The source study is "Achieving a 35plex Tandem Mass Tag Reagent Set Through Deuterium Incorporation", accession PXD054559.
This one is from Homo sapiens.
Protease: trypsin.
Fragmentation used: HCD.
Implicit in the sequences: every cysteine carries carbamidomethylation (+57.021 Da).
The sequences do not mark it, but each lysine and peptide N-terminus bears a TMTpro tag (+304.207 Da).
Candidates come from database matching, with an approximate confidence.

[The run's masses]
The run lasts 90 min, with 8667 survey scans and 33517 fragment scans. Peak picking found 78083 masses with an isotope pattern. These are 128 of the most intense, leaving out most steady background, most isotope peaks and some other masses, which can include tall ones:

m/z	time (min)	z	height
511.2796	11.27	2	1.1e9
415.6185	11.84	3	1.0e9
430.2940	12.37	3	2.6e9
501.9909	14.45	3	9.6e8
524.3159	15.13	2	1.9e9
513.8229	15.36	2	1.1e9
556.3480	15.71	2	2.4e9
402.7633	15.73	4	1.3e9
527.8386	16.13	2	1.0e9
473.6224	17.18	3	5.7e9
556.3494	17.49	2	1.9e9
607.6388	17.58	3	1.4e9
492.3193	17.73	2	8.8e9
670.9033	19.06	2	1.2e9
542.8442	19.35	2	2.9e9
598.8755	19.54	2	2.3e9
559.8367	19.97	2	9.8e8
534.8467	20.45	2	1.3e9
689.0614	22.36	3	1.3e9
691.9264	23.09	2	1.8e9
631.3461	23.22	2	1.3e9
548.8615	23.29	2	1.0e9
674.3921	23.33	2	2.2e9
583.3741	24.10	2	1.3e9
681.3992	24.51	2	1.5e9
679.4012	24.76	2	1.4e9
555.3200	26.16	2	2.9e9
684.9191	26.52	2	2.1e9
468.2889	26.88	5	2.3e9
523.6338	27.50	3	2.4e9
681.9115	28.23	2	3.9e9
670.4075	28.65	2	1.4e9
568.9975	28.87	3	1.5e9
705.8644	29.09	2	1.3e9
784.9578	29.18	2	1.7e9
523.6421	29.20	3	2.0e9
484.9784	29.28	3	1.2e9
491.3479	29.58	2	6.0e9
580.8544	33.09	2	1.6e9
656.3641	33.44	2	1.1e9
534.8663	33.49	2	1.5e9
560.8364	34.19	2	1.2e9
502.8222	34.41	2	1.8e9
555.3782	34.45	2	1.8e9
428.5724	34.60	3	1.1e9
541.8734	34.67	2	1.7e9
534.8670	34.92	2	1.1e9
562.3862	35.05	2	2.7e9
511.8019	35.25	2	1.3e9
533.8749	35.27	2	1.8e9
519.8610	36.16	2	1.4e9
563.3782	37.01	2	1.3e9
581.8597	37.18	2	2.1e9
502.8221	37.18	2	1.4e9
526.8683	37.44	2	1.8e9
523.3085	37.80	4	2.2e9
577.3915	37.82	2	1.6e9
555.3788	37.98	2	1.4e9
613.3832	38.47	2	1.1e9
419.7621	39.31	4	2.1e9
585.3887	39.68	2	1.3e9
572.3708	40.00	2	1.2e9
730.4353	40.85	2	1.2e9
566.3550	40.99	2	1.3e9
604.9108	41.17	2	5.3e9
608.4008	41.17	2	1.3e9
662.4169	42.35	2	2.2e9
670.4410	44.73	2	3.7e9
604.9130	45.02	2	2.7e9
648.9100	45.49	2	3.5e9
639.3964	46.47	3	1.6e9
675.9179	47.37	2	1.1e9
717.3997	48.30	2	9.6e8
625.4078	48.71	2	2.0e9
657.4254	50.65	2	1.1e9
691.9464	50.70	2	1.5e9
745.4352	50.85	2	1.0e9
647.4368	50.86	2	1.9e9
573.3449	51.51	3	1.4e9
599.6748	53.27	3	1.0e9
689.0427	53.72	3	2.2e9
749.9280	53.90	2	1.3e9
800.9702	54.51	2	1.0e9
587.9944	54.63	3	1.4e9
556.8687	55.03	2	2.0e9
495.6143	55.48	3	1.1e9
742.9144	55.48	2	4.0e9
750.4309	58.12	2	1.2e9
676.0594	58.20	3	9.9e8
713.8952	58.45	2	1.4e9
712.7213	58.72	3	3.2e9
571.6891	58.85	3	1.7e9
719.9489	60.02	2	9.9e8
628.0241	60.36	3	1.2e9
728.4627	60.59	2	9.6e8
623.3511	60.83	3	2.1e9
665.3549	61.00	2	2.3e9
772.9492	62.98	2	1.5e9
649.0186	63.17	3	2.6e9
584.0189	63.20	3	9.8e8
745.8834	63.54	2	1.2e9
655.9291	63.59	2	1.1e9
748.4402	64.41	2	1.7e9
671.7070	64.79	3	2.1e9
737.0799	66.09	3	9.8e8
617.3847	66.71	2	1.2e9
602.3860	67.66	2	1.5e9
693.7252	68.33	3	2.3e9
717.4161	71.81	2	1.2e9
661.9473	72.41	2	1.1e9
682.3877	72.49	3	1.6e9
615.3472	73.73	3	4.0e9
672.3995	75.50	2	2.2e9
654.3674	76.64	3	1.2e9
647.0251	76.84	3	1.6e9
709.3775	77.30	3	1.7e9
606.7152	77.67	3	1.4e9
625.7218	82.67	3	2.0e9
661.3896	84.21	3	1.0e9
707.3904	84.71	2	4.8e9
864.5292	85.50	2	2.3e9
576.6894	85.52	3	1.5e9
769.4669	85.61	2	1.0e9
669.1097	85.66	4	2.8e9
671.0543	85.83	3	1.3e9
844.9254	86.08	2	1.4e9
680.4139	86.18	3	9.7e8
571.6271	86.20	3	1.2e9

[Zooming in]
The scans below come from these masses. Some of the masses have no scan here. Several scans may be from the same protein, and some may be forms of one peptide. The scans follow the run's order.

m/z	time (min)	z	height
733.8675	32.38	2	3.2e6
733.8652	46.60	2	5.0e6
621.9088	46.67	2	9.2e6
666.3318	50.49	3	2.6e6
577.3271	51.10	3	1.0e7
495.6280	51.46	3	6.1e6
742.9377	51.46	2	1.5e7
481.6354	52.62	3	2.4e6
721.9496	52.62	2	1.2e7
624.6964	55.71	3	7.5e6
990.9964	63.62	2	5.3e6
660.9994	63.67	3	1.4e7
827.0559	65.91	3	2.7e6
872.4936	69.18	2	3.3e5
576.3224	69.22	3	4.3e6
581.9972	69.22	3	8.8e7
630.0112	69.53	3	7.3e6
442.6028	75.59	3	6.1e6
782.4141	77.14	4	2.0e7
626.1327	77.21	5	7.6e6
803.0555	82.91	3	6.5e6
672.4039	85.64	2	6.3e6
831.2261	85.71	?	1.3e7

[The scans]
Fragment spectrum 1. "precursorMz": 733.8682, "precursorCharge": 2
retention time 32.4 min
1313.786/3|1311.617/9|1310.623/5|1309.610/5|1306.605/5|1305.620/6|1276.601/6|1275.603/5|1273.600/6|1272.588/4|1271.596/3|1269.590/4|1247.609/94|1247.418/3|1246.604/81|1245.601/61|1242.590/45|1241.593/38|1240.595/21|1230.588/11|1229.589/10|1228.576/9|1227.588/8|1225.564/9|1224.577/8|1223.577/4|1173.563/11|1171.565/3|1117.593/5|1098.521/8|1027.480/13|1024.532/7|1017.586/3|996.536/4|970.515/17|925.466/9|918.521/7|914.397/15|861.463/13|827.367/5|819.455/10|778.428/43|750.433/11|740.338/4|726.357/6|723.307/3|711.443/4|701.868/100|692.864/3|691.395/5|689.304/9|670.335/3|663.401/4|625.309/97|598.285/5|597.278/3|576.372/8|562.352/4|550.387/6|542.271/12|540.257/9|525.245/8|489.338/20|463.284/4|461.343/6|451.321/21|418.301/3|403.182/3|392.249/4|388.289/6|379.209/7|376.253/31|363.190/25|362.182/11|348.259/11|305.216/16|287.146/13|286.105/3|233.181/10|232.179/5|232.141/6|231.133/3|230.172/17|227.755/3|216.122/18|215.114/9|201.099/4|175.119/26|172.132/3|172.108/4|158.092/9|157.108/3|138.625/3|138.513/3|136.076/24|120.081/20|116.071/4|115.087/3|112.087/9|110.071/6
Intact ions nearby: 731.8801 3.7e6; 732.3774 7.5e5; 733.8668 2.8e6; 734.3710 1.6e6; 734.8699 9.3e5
Annotated peaks: 175.119 [y1 +R] | 232.141 [y2 +G] | 379.209 [y3 +F] | 542.271 [y4 +Y] | 689.304 [y5 +M[Oxidation]] | 376.253 [b1 +A] | 489.338 [b2 +I] | 576.372 [b3 +S] | 663.401 [b4 +S] | 778.428 [b5 +D] | 925.466 [b6 +M[Oxidation]] | 157.108 [y1-18] | 158.092 [y1-17] | 215.114 [y2-17] | 362.182 [y3-17] | 525.245 [y4-17] | 625.309 [y5-64] | 740.338 [y6-64] | 827.367 [y7-64] | 914.397 [y8-64] | 1027.480 [y9-64] | 861.463 [b6-64] | 1024.532 [b7-64] | 348.259 [a1] | 461.343 [a2] | 750.433 [a5] | 701.868 [p-64(2+)] | 403.182 [ISSD internal] | 112.087 [immonium R-17] | 120.081 [immonium F] | 136.076 [immonium Y] | 305.216 [intact tag]
Putative IDs: {"AISSDM[Oxidation]YFGR": "very high"}
Protein: ADP-ribosylation factor GTPase-activating protein 3 (ARFGAP3, Q9NP61)

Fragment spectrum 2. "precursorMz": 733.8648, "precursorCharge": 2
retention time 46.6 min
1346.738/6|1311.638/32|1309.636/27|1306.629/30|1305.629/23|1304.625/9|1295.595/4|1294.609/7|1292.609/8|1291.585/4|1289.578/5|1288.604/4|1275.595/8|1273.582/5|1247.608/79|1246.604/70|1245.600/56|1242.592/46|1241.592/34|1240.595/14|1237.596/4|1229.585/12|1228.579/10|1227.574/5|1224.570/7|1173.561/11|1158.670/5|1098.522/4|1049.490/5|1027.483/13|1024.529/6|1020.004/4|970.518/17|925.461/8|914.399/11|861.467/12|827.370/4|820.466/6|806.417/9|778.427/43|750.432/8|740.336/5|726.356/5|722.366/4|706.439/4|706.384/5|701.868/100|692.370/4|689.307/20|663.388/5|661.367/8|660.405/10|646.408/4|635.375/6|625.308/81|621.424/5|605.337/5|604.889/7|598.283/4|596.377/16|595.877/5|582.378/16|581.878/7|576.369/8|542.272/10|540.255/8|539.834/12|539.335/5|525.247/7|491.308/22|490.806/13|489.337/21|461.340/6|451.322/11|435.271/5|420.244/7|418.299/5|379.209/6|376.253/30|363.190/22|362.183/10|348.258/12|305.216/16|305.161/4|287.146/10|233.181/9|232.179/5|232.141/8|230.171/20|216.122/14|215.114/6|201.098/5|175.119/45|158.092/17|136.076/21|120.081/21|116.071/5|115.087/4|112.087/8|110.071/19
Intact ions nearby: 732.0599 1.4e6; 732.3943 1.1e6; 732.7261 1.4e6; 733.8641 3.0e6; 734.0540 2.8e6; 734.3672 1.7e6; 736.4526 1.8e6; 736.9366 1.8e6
Same precursor as scan 1, but 14 min later. Shared peaks include scan 1's b3, b5, b6, y1, y2, y3, y4 and y5.
Annotated peaks: 175.119 [y1 +R] | 232.141 [y2 +G] | 379.209 [y3 +F] | 542.272 [y4 +Y] | 689.307 [y5 +M[Oxidation]] | 376.253 [b1 +A] | 489.337 [b2 +I] | 576.369 [b3 +S] | 778.427 [b5 +SD] | 925.461 [b6 +M[Oxidation]] | 1292.609 [b9 +YFG] | 158.092 [y1-17] | 215.114 [y2-17] | 362.183 [y3-17] | 525.247 [y4-17] | 625.308 [y5-64] | 740.336 [y6-64] | 827.370 [y7-64] | 914.399 [y8-64] | 1027.483 [y9-64] | 861.467 [b6-64] | 1024.529 [b7-64] | 348.258 [a1] | 461.340 [a2] | 750.432 [a5] | 701.868 [p-64(2+)] | 112.087 [immonium R-17] | 120.081 [immonium F] | 136.076 [immonium Y] | 305.216 [intact tag]
Putative IDs: {"AISSDM[Oxidation]YFGR": "very high"}
Protein: ADP-ribosylation factor GTPase-activating protein 3 (ARFGAP3, Q9NP61)
Further peaks fit a co-eluting peptide: LNCNPELFR, charge 2, m/z 733.89; its peaks: 435.271 [y3] | 661.367 [y5] | 692.370 [b3] | 806.417 [b4] | 1049.490 [y8]

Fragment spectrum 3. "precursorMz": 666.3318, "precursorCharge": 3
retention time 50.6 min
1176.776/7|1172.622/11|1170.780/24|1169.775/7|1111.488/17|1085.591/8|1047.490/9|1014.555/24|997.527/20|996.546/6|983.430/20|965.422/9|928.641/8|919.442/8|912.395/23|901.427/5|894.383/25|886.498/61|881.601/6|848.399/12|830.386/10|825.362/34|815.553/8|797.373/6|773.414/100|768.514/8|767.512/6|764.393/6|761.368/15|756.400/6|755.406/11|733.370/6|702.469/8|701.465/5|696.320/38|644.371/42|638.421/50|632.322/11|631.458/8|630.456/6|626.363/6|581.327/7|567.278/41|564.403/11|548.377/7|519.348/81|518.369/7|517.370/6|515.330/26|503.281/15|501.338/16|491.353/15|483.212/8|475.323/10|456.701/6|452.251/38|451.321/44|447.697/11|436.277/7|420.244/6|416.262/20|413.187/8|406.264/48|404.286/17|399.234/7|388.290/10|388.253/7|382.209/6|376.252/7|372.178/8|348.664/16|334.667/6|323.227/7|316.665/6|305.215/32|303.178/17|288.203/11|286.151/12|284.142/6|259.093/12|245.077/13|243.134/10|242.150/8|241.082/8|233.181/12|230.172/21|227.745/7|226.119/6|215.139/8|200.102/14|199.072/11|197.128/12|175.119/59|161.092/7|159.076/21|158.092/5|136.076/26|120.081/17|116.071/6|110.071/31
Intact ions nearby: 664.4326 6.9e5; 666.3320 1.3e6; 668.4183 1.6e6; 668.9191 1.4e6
Annotated peaks: 175.119 [y1 +R] | 303.178 [y2 +Q] | 416.262 [y3 +L] | 515.330 [y4 +V] | 644.371 [y5 +E] | 773.414 [y6 +E] | 886.498 [y7 +I] | 1014.555 [y8 +Q] | 1085.591 [y9 +A] | 1172.622 [y10 +S] | 452.251 [b1 +M[Oxidation]] | 567.278 [b2 +D] | 696.320 [b3 +E] | 825.362 [b4 +E] | 912.395 [b5 +S] | 983.430 [b6 +A] | 1111.488 [b7 +Q] | 158.092 [y1-17] | 286.151 [y2-17] | 399.234 [y3-17] | 626.363 [y5-18] | 755.406 [y6-18] | 996.546 [y8-18] | 997.527 [y8-17] | 503.281 [b2-64] | 632.322 [b3-64] | 761.368 [b4-64] | 848.399 [b5-64] | 894.383 [b5-18] | 965.422 [b6-18] | 1047.490 [b7-64] | 159.076 [SA internal] | 200.102 [AQ internal] | 215.139 [IE-28 internal] | 241.082 [EE-18 internal] | 242.150 [QI internal] | 243.134 [IE internal] | 245.077 [DE internal] | 259.093 [EE internal] | 372.178 [IEE internal] | 305.215 [intact tag]
Putative IDs: {"M[Oxidation]DEESAQIEEVLQR": "very high"}
Protein: Utrophin (UTRN, P46939)

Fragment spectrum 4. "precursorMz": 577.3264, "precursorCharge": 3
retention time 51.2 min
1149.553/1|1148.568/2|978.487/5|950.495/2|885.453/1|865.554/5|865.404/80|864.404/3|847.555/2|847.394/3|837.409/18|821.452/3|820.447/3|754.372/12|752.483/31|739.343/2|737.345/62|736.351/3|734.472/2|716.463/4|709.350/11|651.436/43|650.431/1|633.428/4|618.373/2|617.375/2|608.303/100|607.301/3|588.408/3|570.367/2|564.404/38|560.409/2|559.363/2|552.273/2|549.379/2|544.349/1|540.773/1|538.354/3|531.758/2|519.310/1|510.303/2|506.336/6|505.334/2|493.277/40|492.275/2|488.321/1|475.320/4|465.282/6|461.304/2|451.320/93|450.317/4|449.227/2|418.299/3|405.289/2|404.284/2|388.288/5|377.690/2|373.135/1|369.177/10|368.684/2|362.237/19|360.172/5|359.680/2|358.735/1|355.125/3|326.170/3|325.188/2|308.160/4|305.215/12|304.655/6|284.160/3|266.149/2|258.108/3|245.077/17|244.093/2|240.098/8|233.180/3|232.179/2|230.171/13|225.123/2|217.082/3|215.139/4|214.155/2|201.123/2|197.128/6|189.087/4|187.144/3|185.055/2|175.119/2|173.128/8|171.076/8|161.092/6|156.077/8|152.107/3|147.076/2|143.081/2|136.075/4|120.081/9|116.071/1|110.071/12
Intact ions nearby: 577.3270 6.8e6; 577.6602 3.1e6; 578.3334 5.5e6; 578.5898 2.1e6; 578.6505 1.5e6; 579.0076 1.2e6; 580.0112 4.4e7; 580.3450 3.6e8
Annotated peaks: 451.320 [y1 +K] | 564.404 [y2 +L] | 651.436 [y3 +S] | 752.483 [y4 +T] | 362.237 [b1 +G] | 493.277 [b2 +M] | 608.303 [b3 +D] | 737.345 [b4 +E] | 865.404 [b5 +Q] | 978.487 [b6 +L] | 633.428 [y3-18] | 734.472 [y4-18] | 847.555 [y5-18] | 847.394 [b5-18] | 1148.568 [b8-18] | 465.282 [a2] | 709.350 [a4] | 837.409 [a5] | 950.495 [a6] | 161.092 [TS-28 internal] | 171.076 [TS-18 internal] | 173.128 [SL-28 internal] | 187.144 [LT-28 internal] | 189.087 [TS internal] | 197.128 [LT-18 internal] | 201.123 [SL internal] | 215.139 [LT internal] | 217.082 [DE-28 internal] | 240.098 [EQ-18 internal] | 245.077 [DE internal] | 258.108 [EQ internal] | 355.125 [DEQ-18 internal] | 373.135 [DEQ internal] | 305.215 [intact tag]
Putative IDs: {"GMDEQLTSLK": "very high"}
Protein: Utrophin (UTRN, P46939)

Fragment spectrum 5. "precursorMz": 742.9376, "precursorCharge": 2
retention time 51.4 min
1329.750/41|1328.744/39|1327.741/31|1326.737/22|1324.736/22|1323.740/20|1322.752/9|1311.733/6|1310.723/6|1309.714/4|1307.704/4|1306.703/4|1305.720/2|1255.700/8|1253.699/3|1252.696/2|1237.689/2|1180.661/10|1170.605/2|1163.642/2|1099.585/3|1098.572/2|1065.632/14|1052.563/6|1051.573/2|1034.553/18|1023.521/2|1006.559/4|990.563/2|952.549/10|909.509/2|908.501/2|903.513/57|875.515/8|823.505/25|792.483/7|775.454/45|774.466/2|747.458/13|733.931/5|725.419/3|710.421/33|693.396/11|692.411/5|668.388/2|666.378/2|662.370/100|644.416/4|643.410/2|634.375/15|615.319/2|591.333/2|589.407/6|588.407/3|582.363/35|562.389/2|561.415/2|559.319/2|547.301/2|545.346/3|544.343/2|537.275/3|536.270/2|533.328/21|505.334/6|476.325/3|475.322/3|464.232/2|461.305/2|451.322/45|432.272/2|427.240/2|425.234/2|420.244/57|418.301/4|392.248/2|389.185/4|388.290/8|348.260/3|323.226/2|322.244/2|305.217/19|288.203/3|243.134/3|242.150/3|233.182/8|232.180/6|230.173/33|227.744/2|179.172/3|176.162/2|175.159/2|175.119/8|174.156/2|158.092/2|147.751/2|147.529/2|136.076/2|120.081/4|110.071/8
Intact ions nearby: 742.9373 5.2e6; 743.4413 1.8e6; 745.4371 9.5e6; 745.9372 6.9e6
Annotated peaks: 451.322 [y1 +K] | 582.363 [y2 +M] | 710.421 [y3 +Q] | 823.505 [y4 +I] | 952.549 [y5 +E] | 1065.632 [y6 +L] | 420.244 [b1 +D] | 533.328 [b2 +L] | 662.370 [b3 +E] | 775.454 [b4 +I] | 903.513 [b5 +Q] | 1034.553 [b6 +M] | 692.411 [y3-18] | 693.396 [y3-17] | 392.248 [a1] | 505.334 [a2] | 634.375 [a3] | 747.458 [a4] | 875.515 [a5] | 1006.559 [a6] | 733.931 [p-18(2+)] | 242.150 [IQ internal] | 243.134 [LE internal] | 305.217 [intact tag]
Putative IDs: {"DLEIQMK": "very high"}
Protein: ADP-ribosylation factor GTPase-activating protein 3 (ARFGAP3, Q9NP61)

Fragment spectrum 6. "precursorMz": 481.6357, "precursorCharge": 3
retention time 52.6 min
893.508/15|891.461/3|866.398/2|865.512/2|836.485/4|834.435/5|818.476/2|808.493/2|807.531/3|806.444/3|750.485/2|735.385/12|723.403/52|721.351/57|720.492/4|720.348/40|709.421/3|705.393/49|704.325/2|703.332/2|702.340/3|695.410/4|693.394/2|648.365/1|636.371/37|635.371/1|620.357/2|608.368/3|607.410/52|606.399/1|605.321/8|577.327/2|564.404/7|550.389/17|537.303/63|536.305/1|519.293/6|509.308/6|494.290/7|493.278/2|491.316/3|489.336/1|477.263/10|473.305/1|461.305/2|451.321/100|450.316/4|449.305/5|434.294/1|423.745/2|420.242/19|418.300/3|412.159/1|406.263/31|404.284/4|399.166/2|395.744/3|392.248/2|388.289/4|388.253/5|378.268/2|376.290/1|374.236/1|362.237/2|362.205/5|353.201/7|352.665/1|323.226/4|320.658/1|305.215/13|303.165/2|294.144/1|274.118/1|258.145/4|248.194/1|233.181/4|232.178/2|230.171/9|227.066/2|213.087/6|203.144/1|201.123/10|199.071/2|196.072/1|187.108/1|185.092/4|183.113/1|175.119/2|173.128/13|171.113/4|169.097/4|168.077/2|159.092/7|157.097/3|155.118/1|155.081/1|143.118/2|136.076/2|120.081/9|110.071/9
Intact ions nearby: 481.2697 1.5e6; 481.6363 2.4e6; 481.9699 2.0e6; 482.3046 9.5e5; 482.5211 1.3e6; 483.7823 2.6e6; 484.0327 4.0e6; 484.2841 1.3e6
Annotated peaks: 451.321 [y1 +K] | 550.389 [y2 +V] | 607.410 [y3 +G] | 720.492 [y4 +L] | 807.531 [y5 +S] | 406.263 [b1 +T] | 537.303 [b2 +M] | 636.371 [b3 +V] | 723.403 [b4 +S] | 836.485 [b5 +L] | 893.508 [b6 +G] | 434.294 [y1-17] | 519.293 [b2-18] | 705.393 [b4-18] | 818.476 [b5-18] | 378.268 [a1] | 509.308 [a2] | 695.410 [a4] | 808.493 [a5] | 865.512 [a6] | 143.118 [LG-28 internal] | 157.097 [GV internal] | 169.097 [VS-18 internal] | 171.113 [LG internal] | 173.128 [SL-28 internal] | 183.113 [SL-18 internal] | 187.108 [VS internal] | 201.123 [SL internal] | 258.145 [SLG internal] | 305.215 [intact tag]
Putative IDs: {"TMVSLGVK": "very high"}
Protein: General transcription factor IIH subunit 1 (GTF2H1, P32780)

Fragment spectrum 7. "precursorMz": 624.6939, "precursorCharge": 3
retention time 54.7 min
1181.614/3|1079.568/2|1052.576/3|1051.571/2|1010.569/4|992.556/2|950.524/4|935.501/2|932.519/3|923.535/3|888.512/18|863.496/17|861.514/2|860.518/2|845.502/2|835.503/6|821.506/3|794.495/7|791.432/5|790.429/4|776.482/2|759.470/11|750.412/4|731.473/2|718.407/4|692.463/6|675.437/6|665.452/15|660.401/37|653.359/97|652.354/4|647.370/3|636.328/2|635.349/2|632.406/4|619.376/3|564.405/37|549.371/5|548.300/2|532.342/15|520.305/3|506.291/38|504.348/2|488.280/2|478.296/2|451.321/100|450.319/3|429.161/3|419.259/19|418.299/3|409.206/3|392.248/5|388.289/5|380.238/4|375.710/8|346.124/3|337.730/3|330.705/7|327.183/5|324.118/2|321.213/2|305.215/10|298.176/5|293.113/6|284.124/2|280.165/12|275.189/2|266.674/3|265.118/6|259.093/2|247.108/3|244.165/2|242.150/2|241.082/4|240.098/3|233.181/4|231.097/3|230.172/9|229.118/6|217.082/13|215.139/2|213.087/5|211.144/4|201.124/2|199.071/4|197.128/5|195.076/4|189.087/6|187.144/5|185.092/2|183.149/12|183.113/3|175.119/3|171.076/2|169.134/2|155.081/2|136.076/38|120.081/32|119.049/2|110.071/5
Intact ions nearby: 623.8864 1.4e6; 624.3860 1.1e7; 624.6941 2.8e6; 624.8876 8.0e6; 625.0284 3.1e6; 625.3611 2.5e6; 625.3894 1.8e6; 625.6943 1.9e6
Annotated peaks: 451.321 [y1 +K] | 564.405 [y2 +L] | 692.463 [y3 +Q] | 821.506 [y4 +E] | 419.259 [b1 +N] | 532.342 [b2 +L] | 660.401 [b3 +Q] | 759.470 [b4 +V] | 888.512 [b5 +E] | 1051.571 [b6 +Y] | 675.437 [y3-17] | 548.300 [y6-18(2+)] | 718.407 [y9-18(2+)] | 504.348 [a2] | 632.406 [a3] | 731.473 [a4] | 860.518 [a5] | 136.076 [immonium Y] | 305.215 [intact tag] | 861.514 [a5 iso1] | 1052.576 [b6 iso1]
Putative IDs: {"NLQVEYEQLK": "very high"}
Protein: Utrophin (UTRN, P46939)

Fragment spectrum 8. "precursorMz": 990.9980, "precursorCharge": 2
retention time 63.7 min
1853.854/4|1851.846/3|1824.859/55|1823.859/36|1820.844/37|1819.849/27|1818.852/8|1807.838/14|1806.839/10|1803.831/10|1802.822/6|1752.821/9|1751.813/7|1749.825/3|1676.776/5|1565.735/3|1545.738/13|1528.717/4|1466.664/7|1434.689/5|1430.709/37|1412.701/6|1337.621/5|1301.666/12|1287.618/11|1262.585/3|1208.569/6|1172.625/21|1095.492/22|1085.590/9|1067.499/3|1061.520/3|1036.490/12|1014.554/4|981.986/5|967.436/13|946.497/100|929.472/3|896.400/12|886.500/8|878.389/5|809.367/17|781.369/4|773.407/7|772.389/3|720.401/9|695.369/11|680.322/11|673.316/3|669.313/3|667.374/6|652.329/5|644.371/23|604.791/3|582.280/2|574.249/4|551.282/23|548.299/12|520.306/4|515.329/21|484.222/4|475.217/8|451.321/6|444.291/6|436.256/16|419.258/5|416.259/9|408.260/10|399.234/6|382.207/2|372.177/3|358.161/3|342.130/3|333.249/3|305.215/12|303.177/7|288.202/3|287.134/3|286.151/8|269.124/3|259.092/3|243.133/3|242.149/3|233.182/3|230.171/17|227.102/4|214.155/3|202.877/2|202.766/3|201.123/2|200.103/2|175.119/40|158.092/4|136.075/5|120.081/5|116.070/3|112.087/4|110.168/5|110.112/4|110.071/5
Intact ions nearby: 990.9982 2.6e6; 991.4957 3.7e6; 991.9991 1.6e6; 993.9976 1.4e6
Compared with scan 3, this peptide measures about 15.99 Da lighter. Recurring here: that scan's y3, y4, y5, y6, y7, y8, y9 and y10. Shifted by that mass: that scan's b1 to 436.256, b2 to 551.282, b3 to 680.322, b4 to 809.367, b5 to 896.400.
Annotated peaks: 175.119 [y1 +R] | 303.177 [y2 +Q] | 416.259 [y3 +L] | 515.329 [y4 +V] | 644.371 [y5 +E] | 773.407 [y6 +E] | 886.500 [y7 +I] | 1014.554 [y8 +Q] | 1085.590 [y9 +A] | 1172.625 [y10 +S] | 1301.666 [y11 +E] | 1430.709 [y12 +E] | 1545.738 [y13 +D] | 436.256 [b1 +M] | 551.282 [b2 +D] | 680.322 [b3 +E] | 809.367 [b4 +E] | 896.400 [b5 +S] | 967.436 [b6 +A] | 1095.492 [b7 +Q] | 1208.569 [b8 +I] | 1337.621 [b9 +E] | 1466.664 [b10 +E] | 1565.735 [b11 +V] | 158.092 [y1-17] | 286.151 [y2-17] | 399.234 [y3-17] | 1412.701 [y12-18] | 1528.717 [y13-17] | 878.389 [b5-18] | 408.260 [a1] | 652.329 [a3] | 781.369 [a4] | 1067.499 [a7] | 981.986 [p-18(2+)] | 200.103 [AQ internal] | 214.155 [QI-28 internal] | 242.149 [QI internal] | 243.133 [IE internal] | 259.092 [EE internal] | 269.124 [SAQ-18 internal] | 287.134 [SAQ internal] | 358.161 [EEV internal] | 372.177 [IEE internal] | 112.087 [immonium R-17] | 305.215 [intact tag]
Putative IDs: {"MDEESAQIEEVLQR": "very high"}
Protein: Utrophin (UTRN, P46939)
Further peaks fit a co-eluting peptide: NEFPEDPEFEAVVR, charge 2, m/z 991.50; its peaks: 444.291 [y4] | 548.299 [b2] | 695.369 [b3] | 720.401 [y6] | 946.497 [y8] | 1036.490 [b6] | 1061.520 [y9] | 1262.585 [b8] | 1287.618 [y11] | 1434.689 [y12]

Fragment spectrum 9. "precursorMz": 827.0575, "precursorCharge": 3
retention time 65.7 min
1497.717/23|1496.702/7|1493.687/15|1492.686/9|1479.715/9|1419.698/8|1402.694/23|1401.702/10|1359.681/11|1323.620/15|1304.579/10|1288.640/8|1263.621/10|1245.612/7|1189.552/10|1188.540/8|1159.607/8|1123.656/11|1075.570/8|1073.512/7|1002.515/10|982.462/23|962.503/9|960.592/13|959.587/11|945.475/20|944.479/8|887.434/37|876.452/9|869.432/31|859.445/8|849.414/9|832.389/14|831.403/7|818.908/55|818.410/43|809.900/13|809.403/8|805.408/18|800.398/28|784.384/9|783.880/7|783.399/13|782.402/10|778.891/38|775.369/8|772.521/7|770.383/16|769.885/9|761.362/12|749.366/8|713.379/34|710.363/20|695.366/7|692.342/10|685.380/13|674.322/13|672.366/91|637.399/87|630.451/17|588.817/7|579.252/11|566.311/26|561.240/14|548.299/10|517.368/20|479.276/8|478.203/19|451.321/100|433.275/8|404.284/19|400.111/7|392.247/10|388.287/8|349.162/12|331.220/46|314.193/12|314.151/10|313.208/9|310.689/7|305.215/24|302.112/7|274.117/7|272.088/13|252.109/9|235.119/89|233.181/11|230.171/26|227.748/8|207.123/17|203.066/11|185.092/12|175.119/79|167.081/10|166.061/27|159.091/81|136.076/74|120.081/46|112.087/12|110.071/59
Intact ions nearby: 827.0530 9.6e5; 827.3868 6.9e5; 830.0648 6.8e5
Annotated peaks: 451.321 [y1 +K] | 637.399 [y2 +W] | 1002.515 [y5 +DSY] | 392.247 [b1 +S] | 479.276 [b2 +S] | 566.311 [b3 +S] | 713.379 [b4 +F] | 800.398 [b5 +S] | 887.434 [b6 +S] | 1073.512 [b7 +W] | 1188.540 [b8 +D] | 310.689 [y2-17(2+)] | 548.299 [b3-18] | 695.366 [b4-18] | 782.402 [b5-18] | 869.432 [b6-18] | 685.380 [a4] | 859.445 [a6] | 120.081 [immonium F] | 136.076 [immonium Y] | 159.091 [immonium W] | 305.215 [intact tag] | 1189.552 [b8 iso1]
Putative IDs: {"SSSFSSWDDSSDSYWK": "very high"}
Protein: ADP-ribosylation factor GTPase-activating protein 3 (ARFGAP3, Q9NP61)

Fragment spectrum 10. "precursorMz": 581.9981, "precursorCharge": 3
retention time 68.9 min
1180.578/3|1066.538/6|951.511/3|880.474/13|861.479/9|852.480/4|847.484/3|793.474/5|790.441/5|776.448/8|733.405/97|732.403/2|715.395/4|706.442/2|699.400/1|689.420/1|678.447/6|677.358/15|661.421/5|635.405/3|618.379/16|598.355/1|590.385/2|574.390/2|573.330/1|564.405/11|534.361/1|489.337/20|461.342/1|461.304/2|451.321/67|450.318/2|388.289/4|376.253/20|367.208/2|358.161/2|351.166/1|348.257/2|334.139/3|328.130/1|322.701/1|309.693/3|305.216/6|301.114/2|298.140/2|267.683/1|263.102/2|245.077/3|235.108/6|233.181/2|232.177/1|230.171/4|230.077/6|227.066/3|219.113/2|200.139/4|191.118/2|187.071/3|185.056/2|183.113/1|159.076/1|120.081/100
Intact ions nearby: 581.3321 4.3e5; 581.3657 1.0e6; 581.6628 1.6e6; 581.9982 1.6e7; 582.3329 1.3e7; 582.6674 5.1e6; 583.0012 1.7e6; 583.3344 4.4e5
Annotated peaks: 451.321 [y1 +K] | 564.405 [y2 +I] | 678.447 [y3 +N] | 793.474 [y4 +D] | 376.253 [b1 +A] | 489.337 [b2 +L] | 618.379 [b3 +E] | 733.405 [b4 +D] | 880.474 [b5 +F] | 951.511 [b6 +A] | 1066.538 [b7 +D] | 1180.578 [b8 +N] | 661.421 [y3-17] | 776.448 [y4-17] | 847.484 [y5-17] | 715.395 [b4-18] | 348.257 [a1] | 461.342 [a2] | 590.385 [a3] | 852.480 [a5] | 159.076 [AD-28 internal] | 187.071 [AD internal] | 191.118 [FA-28 internal] | 219.113 [FA internal] | 227.066 [ED-18 internal] | 230.077 [DN internal] | 235.108 [DF-28 internal] | 245.077 [ED internal] | 263.102 [DF internal] | 301.114 [ADN internal] | 334.139 [DFA internal] | 358.161 [LED internal] | 120.081 [immonium F] | 305.216 [intact tag]
Putative IDs: {"ALEDFADNIK": "very high"}
Protein: Isoform 1 of Exocyst complex component 7 (EXOC7, Q9UPT5-1) (or a close relative)

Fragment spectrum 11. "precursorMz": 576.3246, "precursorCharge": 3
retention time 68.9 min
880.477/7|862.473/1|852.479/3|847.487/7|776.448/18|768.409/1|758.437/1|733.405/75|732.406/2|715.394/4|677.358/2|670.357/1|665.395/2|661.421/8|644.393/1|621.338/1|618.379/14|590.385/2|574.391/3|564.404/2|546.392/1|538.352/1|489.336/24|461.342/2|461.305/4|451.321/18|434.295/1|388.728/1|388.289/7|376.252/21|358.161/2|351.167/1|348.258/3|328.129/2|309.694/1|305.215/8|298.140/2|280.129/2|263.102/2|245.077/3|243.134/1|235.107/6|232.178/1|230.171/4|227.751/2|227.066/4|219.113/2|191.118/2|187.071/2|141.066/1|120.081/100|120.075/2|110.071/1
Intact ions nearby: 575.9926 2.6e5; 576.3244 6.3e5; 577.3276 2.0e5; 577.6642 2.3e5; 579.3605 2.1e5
Against scan 10, the neutral mass is about 17.02 Da lighter. Recurring here: that scan's b1, b2, b3, b4, b5, y1 and y2. Shifted by that mass: that scan's y3 to 661.421, y4 to 776.448.
Annotated peaks: 451.321 [y1 +K] | 564.404 [y2 +I] | 661.421 [y3 +N[Ammonia-loss]] | 776.448 [y4 +D] | 388.728 [y4(2+)] | 847.487 [y5 +A] | 376.252 [b1 +A] | 489.336 [b2 +L] | 618.379 [b3 +E] | 733.405 [b4 +D] | 880.477 [b5 +F] | 434.295 [y1-17] | 546.392 [y2-18] | 644.393 [y3-17] | 758.437 [y4-18] | 715.394 [b4-18] | 348.258 [a1] | 461.342 [a2] | 590.385 [a3] | 852.479 [a5] | 187.071 [AD internal] | 191.118 [FA-28 internal] | 219.113 [FA internal] | 227.066 [ED-18 internal] | 235.107 [DF-28 internal] | 243.134 [LE internal] | 245.077 [ED internal] | 263.102 [DF internal] | 358.161 [LED internal] | 120.081 [immonium F] | 305.215 [intact tag]
Putative IDs: {"ALEDFADN[Ammonia-loss]IK": "moderate"}
Protein: Isoform 1 of Exocyst complex component 7 (EXOC7, Q9UPT5-1) (or a close relative), if the peptide is right

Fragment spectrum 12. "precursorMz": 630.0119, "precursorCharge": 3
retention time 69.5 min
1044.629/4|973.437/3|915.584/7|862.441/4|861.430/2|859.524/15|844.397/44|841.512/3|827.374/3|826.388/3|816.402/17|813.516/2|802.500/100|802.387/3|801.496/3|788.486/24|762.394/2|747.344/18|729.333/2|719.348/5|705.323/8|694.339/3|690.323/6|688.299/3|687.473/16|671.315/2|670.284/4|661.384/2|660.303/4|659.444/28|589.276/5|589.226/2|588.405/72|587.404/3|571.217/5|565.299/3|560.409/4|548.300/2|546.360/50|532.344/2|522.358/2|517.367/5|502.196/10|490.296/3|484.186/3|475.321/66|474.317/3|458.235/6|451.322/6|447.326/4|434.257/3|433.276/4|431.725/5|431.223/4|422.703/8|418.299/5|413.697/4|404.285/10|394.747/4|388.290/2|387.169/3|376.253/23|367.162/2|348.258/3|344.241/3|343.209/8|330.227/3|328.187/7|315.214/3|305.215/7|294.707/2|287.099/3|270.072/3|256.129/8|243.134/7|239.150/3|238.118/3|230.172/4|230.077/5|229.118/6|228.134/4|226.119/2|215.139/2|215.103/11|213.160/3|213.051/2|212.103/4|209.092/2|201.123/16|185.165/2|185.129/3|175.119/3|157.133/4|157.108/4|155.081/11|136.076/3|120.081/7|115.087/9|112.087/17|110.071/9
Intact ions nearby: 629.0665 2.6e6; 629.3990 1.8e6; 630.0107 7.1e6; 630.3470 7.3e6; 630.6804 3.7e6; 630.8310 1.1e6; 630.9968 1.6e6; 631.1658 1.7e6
Annotated peaks: 175.119 [y1 +R] | 343.209 [y3 +S[Dehydrated]V] | 458.235 [y4 +D] | 589.276 [y5 +M] | 690.323 [y6 +T] | 747.344 [y7 +G] | 844.397 [y8 +P] | 422.703 [y8(2+)] | 973.437 [y9 +E] | 376.253 [b1 +A] | 475.321 [b2 +V] | 588.405 [b3 +L] | 687.473 [b4 +V] | 802.500 [b5 +D] | 915.584 [b6 +L] | 1044.629 [b7 +E] | 157.108 [y1-18] | 729.333 [y7-18] | 826.388 [y8-18] | 827.374 [y8-17] | 413.697 [y8-18(2+)] | 348.258 [a1] | 447.326 [a2] | 560.409 [a3] | 155.081 [PG internal] | 185.165 [VL-28 internal] | 201.123 [DL-28 internal] | 213.160 [VL internal] | 215.103 [VD internal] | 215.139 [LE-28 internal] | 229.118 [DL internal] | 238.118 [PGT-18 internal] | 243.134 [LE internal] | 256.129 [PGT internal] | 328.187 [LVD internal] | 387.169 [PGTM internal] | 502.196 [PGTMD internal] | 571.217 [PGTMDS[Dehydrated] internal] | 112.087 [immonium R-17] | 305.215 [intact tag]
Putative IDs: {"AVLVDLEPGTMDS[Dehydrated]VR": "low"}
Protein: Tubulin beta-4B chain (TUBB4B, P68371) (or a close relative), if the peptide is right

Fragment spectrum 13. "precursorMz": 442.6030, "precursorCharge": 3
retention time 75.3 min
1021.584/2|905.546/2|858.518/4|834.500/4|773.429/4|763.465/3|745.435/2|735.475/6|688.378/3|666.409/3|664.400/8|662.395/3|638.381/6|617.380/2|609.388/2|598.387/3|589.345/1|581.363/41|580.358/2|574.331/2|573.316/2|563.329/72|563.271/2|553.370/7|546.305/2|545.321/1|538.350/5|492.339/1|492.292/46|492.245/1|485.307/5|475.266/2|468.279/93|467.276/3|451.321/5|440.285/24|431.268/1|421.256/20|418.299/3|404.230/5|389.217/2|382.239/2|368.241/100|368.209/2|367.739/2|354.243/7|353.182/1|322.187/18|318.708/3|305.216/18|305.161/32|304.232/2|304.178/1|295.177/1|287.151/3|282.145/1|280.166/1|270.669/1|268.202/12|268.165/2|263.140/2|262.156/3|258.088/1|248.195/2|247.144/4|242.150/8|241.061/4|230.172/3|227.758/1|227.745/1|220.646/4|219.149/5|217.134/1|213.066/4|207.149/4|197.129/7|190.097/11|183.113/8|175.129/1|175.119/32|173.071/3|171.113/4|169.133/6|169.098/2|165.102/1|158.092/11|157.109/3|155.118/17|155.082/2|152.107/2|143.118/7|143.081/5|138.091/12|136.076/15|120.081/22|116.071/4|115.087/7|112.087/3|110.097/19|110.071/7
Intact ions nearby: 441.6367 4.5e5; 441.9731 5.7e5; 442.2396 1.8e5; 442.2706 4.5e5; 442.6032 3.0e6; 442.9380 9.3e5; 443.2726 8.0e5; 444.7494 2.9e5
Annotated peaks: 175.119 [y1 +R] | 322.187 [y2 +F] | 421.256 [y3 +V] | 492.292 [y4 +A] | 563.329 [y5 +A] | 662.395 [y6 +V] | 745.435 [y7 +T[Dehydrated]] | 858.518 [y8 +L] | 468.279 [b1 +Y] | 581.363 [b2 +L] | 664.400 [b3 +T[Dehydrated]] | 763.465 [b4 +V] | 834.500 [b5 +A] | 905.546 [b6 +A] | 157.109 [y1-18] | 158.092 [y1-17] | 304.178 [y2-18] | 305.161 [y2-17] | 404.230 [y3-17] | 475.266 [y4-17] | 546.305 [y5-17] | 440.285 [a1] | 553.370 [a2] | 735.475 [a4] | 115.087 [AA-28 internal] | 143.081 [AA internal] | 143.118 [VA-28 internal] | 155.118 [T[Dehydrated]V-28 internal] | 165.102 [T[Dehydrated]V-18 internal] | 169.133 [LT[Dehydrated]-28 internal] | 171.113 [VA internal] | 183.113 [T[Dehydrated]V internal] | 197.129 [LT[Dehydrated] internal] | 219.149 [VF-28 internal] | 242.150 [VAA internal] | 247.144 [VF internal] | 389.217 [AAVF internal] | 112.087 [immonium R-17] | 120.081 [immonium F] | 136.076 [immonium Y] | 305.216 [intact tag]
Putative IDs: {"YLT[Dehydrated]VAAVFR": "high"}
Protein: Tubulin beta-4B chain (TUBB4B, P68371) (or a close relative)

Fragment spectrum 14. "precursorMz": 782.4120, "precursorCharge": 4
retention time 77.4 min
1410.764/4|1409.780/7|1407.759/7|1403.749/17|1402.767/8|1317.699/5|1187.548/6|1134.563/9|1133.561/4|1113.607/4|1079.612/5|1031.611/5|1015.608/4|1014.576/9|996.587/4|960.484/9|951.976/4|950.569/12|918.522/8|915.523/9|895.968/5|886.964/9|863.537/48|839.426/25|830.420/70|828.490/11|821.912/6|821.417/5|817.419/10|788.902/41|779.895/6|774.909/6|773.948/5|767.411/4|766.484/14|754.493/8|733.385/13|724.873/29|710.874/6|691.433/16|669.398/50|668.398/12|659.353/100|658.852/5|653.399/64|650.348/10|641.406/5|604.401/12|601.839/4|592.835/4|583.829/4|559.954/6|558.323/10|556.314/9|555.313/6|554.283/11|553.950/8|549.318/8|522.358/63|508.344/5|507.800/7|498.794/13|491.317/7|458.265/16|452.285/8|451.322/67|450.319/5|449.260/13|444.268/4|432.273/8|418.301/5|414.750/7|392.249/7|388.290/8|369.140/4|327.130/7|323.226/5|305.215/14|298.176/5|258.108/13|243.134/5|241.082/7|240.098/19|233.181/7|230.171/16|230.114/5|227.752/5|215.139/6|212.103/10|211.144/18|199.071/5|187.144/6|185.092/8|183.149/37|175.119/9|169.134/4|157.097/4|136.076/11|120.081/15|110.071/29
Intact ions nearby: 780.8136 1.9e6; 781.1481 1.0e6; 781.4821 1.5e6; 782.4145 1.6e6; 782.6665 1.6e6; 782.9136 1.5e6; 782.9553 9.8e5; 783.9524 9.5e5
Annotated peaks: 451.322 [y1 +K] | 522.358 [y2 +A] | 653.399 [y3 +M] | 766.484 [y4 +I] | 863.537 [y5 +P] | 432.273 [y5(2+)] | 950.569 [y6 +S] | 1079.612 [y7 +E] | 392.249 [b1 +S] | 491.317 [b2 +V] | 604.401 [b3 +I] | 691.433 [b4 +S] | 828.490 [b5 +H] | 414.750 [b5(2+)] | 915.523 [b6 +S] | 458.265 [b6(2+)] | 507.800 [b7(2+) +V] | 558.323 [b8(2+) +T] | 601.839 [b9(2+) +S] | 1317.699 [b10 +D] | 659.353 [b10(2+)] | 724.873 [b11(2+) +M] | 788.902 [b12(2+) +Q] | 839.426 [b13(2+) +T] | 895.968 [b14(2+) +I] | 960.484 [b15(2+) +E] | 767.411 [y11-17(2+)] | 449.260 [b6-18(2+)] | 996.587 [b7-18] | 498.794 [b7-18(2+)] | 549.318 [b8-18(2+)] | 592.835 [b9-18(2+)] | 650.348 [b10-18(2+)] | 779.895 [b12-18(2+)] | 830.420 [b13-18(2+)] | 886.964 [b14-18(2+)] | 951.976 [b15-17(2+)] | 157.097 [SP-28 internal] | 183.149 [PI-28 internal] | 185.092 [SP internal] | 187.144 [TI-28 internal] | 211.144 [PI internal] | 212.103 [QT-18 internal] | 215.139 [TI internal] | 230.114 [QT internal] | 240.098 [EQ-18 internal] | 243.134 [IE internal] | 258.108 [EQ internal] | 298.176 [SPI internal] | 110.071 [immonium H] | 305.215 [intact tag]
Putative IDs: {"SVISHSVTSDMQTIEQESPIMAK": "very high"}
Protein: ADP-ribosylation factor GTPase-activating protein 3 (ARFGAP3, Q9NP61)

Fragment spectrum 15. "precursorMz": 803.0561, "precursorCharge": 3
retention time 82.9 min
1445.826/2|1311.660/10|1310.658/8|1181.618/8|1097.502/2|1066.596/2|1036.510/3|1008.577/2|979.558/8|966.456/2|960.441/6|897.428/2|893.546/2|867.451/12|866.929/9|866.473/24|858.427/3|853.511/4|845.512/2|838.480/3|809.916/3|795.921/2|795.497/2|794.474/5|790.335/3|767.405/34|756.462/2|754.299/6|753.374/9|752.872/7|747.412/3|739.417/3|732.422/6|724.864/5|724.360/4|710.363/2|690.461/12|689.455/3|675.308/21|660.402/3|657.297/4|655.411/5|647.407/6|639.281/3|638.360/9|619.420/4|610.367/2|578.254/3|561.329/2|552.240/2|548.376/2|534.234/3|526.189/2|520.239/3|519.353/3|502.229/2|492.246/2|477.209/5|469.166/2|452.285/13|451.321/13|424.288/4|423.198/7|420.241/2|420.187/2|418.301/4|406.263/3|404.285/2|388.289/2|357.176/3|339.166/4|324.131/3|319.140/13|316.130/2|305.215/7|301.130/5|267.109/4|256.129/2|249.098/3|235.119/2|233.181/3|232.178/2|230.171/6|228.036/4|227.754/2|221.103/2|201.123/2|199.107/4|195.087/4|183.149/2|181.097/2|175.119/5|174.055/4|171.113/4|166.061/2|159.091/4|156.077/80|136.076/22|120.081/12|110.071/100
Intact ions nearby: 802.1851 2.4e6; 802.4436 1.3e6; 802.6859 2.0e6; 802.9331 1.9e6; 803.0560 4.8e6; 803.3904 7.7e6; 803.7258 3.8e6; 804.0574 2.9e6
Annotated peaks: 156.077 [y1 +H] | 319.140 [y2 +Y] | 420.187 [y3 +T] | 477.209 [y4 +G] | 578.254 [y5 +T] | 675.308 [y6 +P] | 790.335 [y7 +D] | 960.441 [y9 +GI] | 1097.502 [y10 +H] | 452.285 [b1 +F] | 638.360 [b2 +W] | 767.405 [b3 +E] | 866.473 [b4 +V] | 979.558 [b5 +I] | 1066.596 [b6 +S] | 1181.618 [b7 +D] | 1310.658 [b8 +E] | 724.360 [b9(2+) +H] | 752.872 [b10(2+) +G] | 866.929 [b12(2+) +ID] | 301.130 [y2-18] | 657.297 [y6-18] | 424.288 [a1] | 610.367 [a2] | 739.417 [a3] | 838.480 [a4] | 171.113 [GI internal] | 181.097 [PT-18 internal] | 195.087 [HG internal] | 199.107 [PT internal] | 201.123 [IS internal] | 249.098 [EH-18 internal] | 256.129 [PTG internal] | 267.109 [EH internal] | 316.130 [WE internal] | 324.131 [EHG internal] | 357.176 [PTGT internal] | 423.198 [HGID internal] | 469.166 [SDEH internal] | 520.239 [PTGTY internal] | 110.071 [immonium H] | 120.081 [immonium F] | 136.076 [immonium Y] | 159.091 [immonium W] | 305.215 [intact tag] | 724.864 [b9(2+) iso1] | 753.374 [b10(2+) iso1] | 1311.660 [b8 iso1]
Putative IDs: {"FWEVISDEHGIDPTGTYH": "very high"}
Protein: Tubulin beta-4B chain (TUBB4B, P68371) (or a close relative)

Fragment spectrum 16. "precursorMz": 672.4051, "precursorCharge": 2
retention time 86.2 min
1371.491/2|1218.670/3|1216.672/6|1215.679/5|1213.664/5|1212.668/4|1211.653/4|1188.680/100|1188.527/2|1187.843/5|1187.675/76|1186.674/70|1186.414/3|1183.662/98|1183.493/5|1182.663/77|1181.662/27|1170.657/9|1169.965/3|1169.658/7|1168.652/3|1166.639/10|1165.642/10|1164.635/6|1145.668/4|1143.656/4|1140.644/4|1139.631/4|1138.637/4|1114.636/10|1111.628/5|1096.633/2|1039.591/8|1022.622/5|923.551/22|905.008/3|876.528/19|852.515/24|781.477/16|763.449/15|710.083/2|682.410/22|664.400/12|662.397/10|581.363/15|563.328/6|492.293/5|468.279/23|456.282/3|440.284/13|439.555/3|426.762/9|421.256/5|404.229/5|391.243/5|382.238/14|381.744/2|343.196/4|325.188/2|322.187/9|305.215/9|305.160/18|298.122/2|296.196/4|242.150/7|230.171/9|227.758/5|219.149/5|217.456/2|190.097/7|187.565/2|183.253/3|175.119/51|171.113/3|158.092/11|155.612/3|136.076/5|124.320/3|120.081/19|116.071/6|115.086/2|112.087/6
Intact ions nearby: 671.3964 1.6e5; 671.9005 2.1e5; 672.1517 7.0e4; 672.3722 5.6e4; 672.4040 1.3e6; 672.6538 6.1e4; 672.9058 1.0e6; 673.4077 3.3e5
Relative to scan 13, this peptide measures about 18.01 Da heavier. Shared peaks include scan 13's b1, b2, y1, y2, y3, y4, y5 and y6. Moved by the same mass: scan 13's b3 to 682.410, b4 to 781.477, b5 to 852.515, b6 to 923.551, y7 to 763.449.
Annotated peaks: 175.119 [y1 +R] | 322.187 [y2 +F] | 421.256 [y3 +V] | 492.293 [y4 +A] | 563.328 [y5 +A] | 662.397 [y6 +V] | 763.449 [y7 +T] | 876.528 [y8 +L] | 468.279 [b1 +Y] | 581.363 [b2 +L] | 682.410 [b3 +T] | 781.477 [b4 +V] | 852.515 [b5 +A] | 923.551 [b6 +A] | 1022.622 [b7 +V] | 158.092 [y1-17] | 305.160 [y2-17] | 404.229 [y3-17] | 664.400 [b3-18] | 440.284 [a1] | 242.150 [VAA internal] | 343.196 [TVAA internal] | 112.087 [immonium R-17] | 120.081 [immonium F] | 136.076 [immonium Y] | 305.215 [intact tag]
Putative IDs: {"YLTVAAVFR": "very high"}
Protein: Tubulin beta-4B chain (TUBB4B, P68371) (or a close relative)

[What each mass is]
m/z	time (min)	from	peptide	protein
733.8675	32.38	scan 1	AISSDM[Oxidation]YFGR	ARFGAP3
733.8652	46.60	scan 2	AISSDM[Oxidation]YFGR	ARFGAP3
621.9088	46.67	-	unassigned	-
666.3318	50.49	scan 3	M[Oxidation]DEESAQIEEVLQR	UTRN
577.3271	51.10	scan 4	GMDEQLTSLK	UTRN
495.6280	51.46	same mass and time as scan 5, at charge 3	DLEIQMK	ARFGAP3
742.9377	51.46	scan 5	DLEIQMK	ARFGAP3
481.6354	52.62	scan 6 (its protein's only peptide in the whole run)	TMVSLGVK	GTF2H1 (rests on one peptide)
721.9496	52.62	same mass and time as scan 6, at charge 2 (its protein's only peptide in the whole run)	TMVSLGVK	GTF2H1 (rests on one peptide)
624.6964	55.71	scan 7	NLQVEYEQLK	UTRN
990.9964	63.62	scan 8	MDEESAQIEEVLQR	UTRN
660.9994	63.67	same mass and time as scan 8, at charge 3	MDEESAQIEEVLQR	UTRN
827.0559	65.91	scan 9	SSSFSSWDDSSDSYWK	ARFGAP3
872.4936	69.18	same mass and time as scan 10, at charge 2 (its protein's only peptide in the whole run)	ALEDFADNIK	EXOC7 (or a close relative) (rests on one peptide)
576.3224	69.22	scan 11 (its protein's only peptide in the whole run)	ALEDFADN[Ammonia-loss]IK (uncertain)	EXOC7 (or a close relative), if the peptide is right (rests on one peptide)
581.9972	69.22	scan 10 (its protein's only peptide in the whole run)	ALEDFADNIK	EXOC7 (or a close relative) (rests on one peptide)
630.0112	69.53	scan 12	AVLVDLEPGTMDS[Dehydrated]VR (uncertain)	TUBB4B (or a close relative), if the peptide is right
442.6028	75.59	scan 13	YLT[Dehydrated]VAAVFR	TUBB4B (or a close relative)
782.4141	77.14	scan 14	SVISHSVTSDMQTIEQESPIMAK	ARFGAP3
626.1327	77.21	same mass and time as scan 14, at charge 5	SVISHSVTSDMQTIEQESPIMAK	ARFGAP3
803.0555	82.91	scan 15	FWEVISDEHGIDPTGTYH	TUBB4B (or a close relative)
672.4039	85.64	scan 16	YLTVAAVFR	TUBB4B (or a close relative)
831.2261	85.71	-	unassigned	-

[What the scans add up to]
- Scans 1, 2, 5, 9 and 14: 4 peptides of ADP-ribosylation factor GTPase-activating protein 3 (ARFGAP3, Q9NP61). These scans cover residues 281-287, 314-336, 365-380 and 426-435 of its 516 residues.
- Scans 3, 4, 7 and 8: 3 peptides of Utrophin (UTRN, P46939). These scans cover residues 1513-1522, 1802-1815 and 3276-3285 of its 3433 residues.
- Scans 13, 15 and 16: 2 peptides of Tubulin beta-4B chain (TUBB4B, P68371). These scans cover residues 20-37 and 310-318 of its 445 residues. Each could also come from a close relative. Scan 12 may belong here too.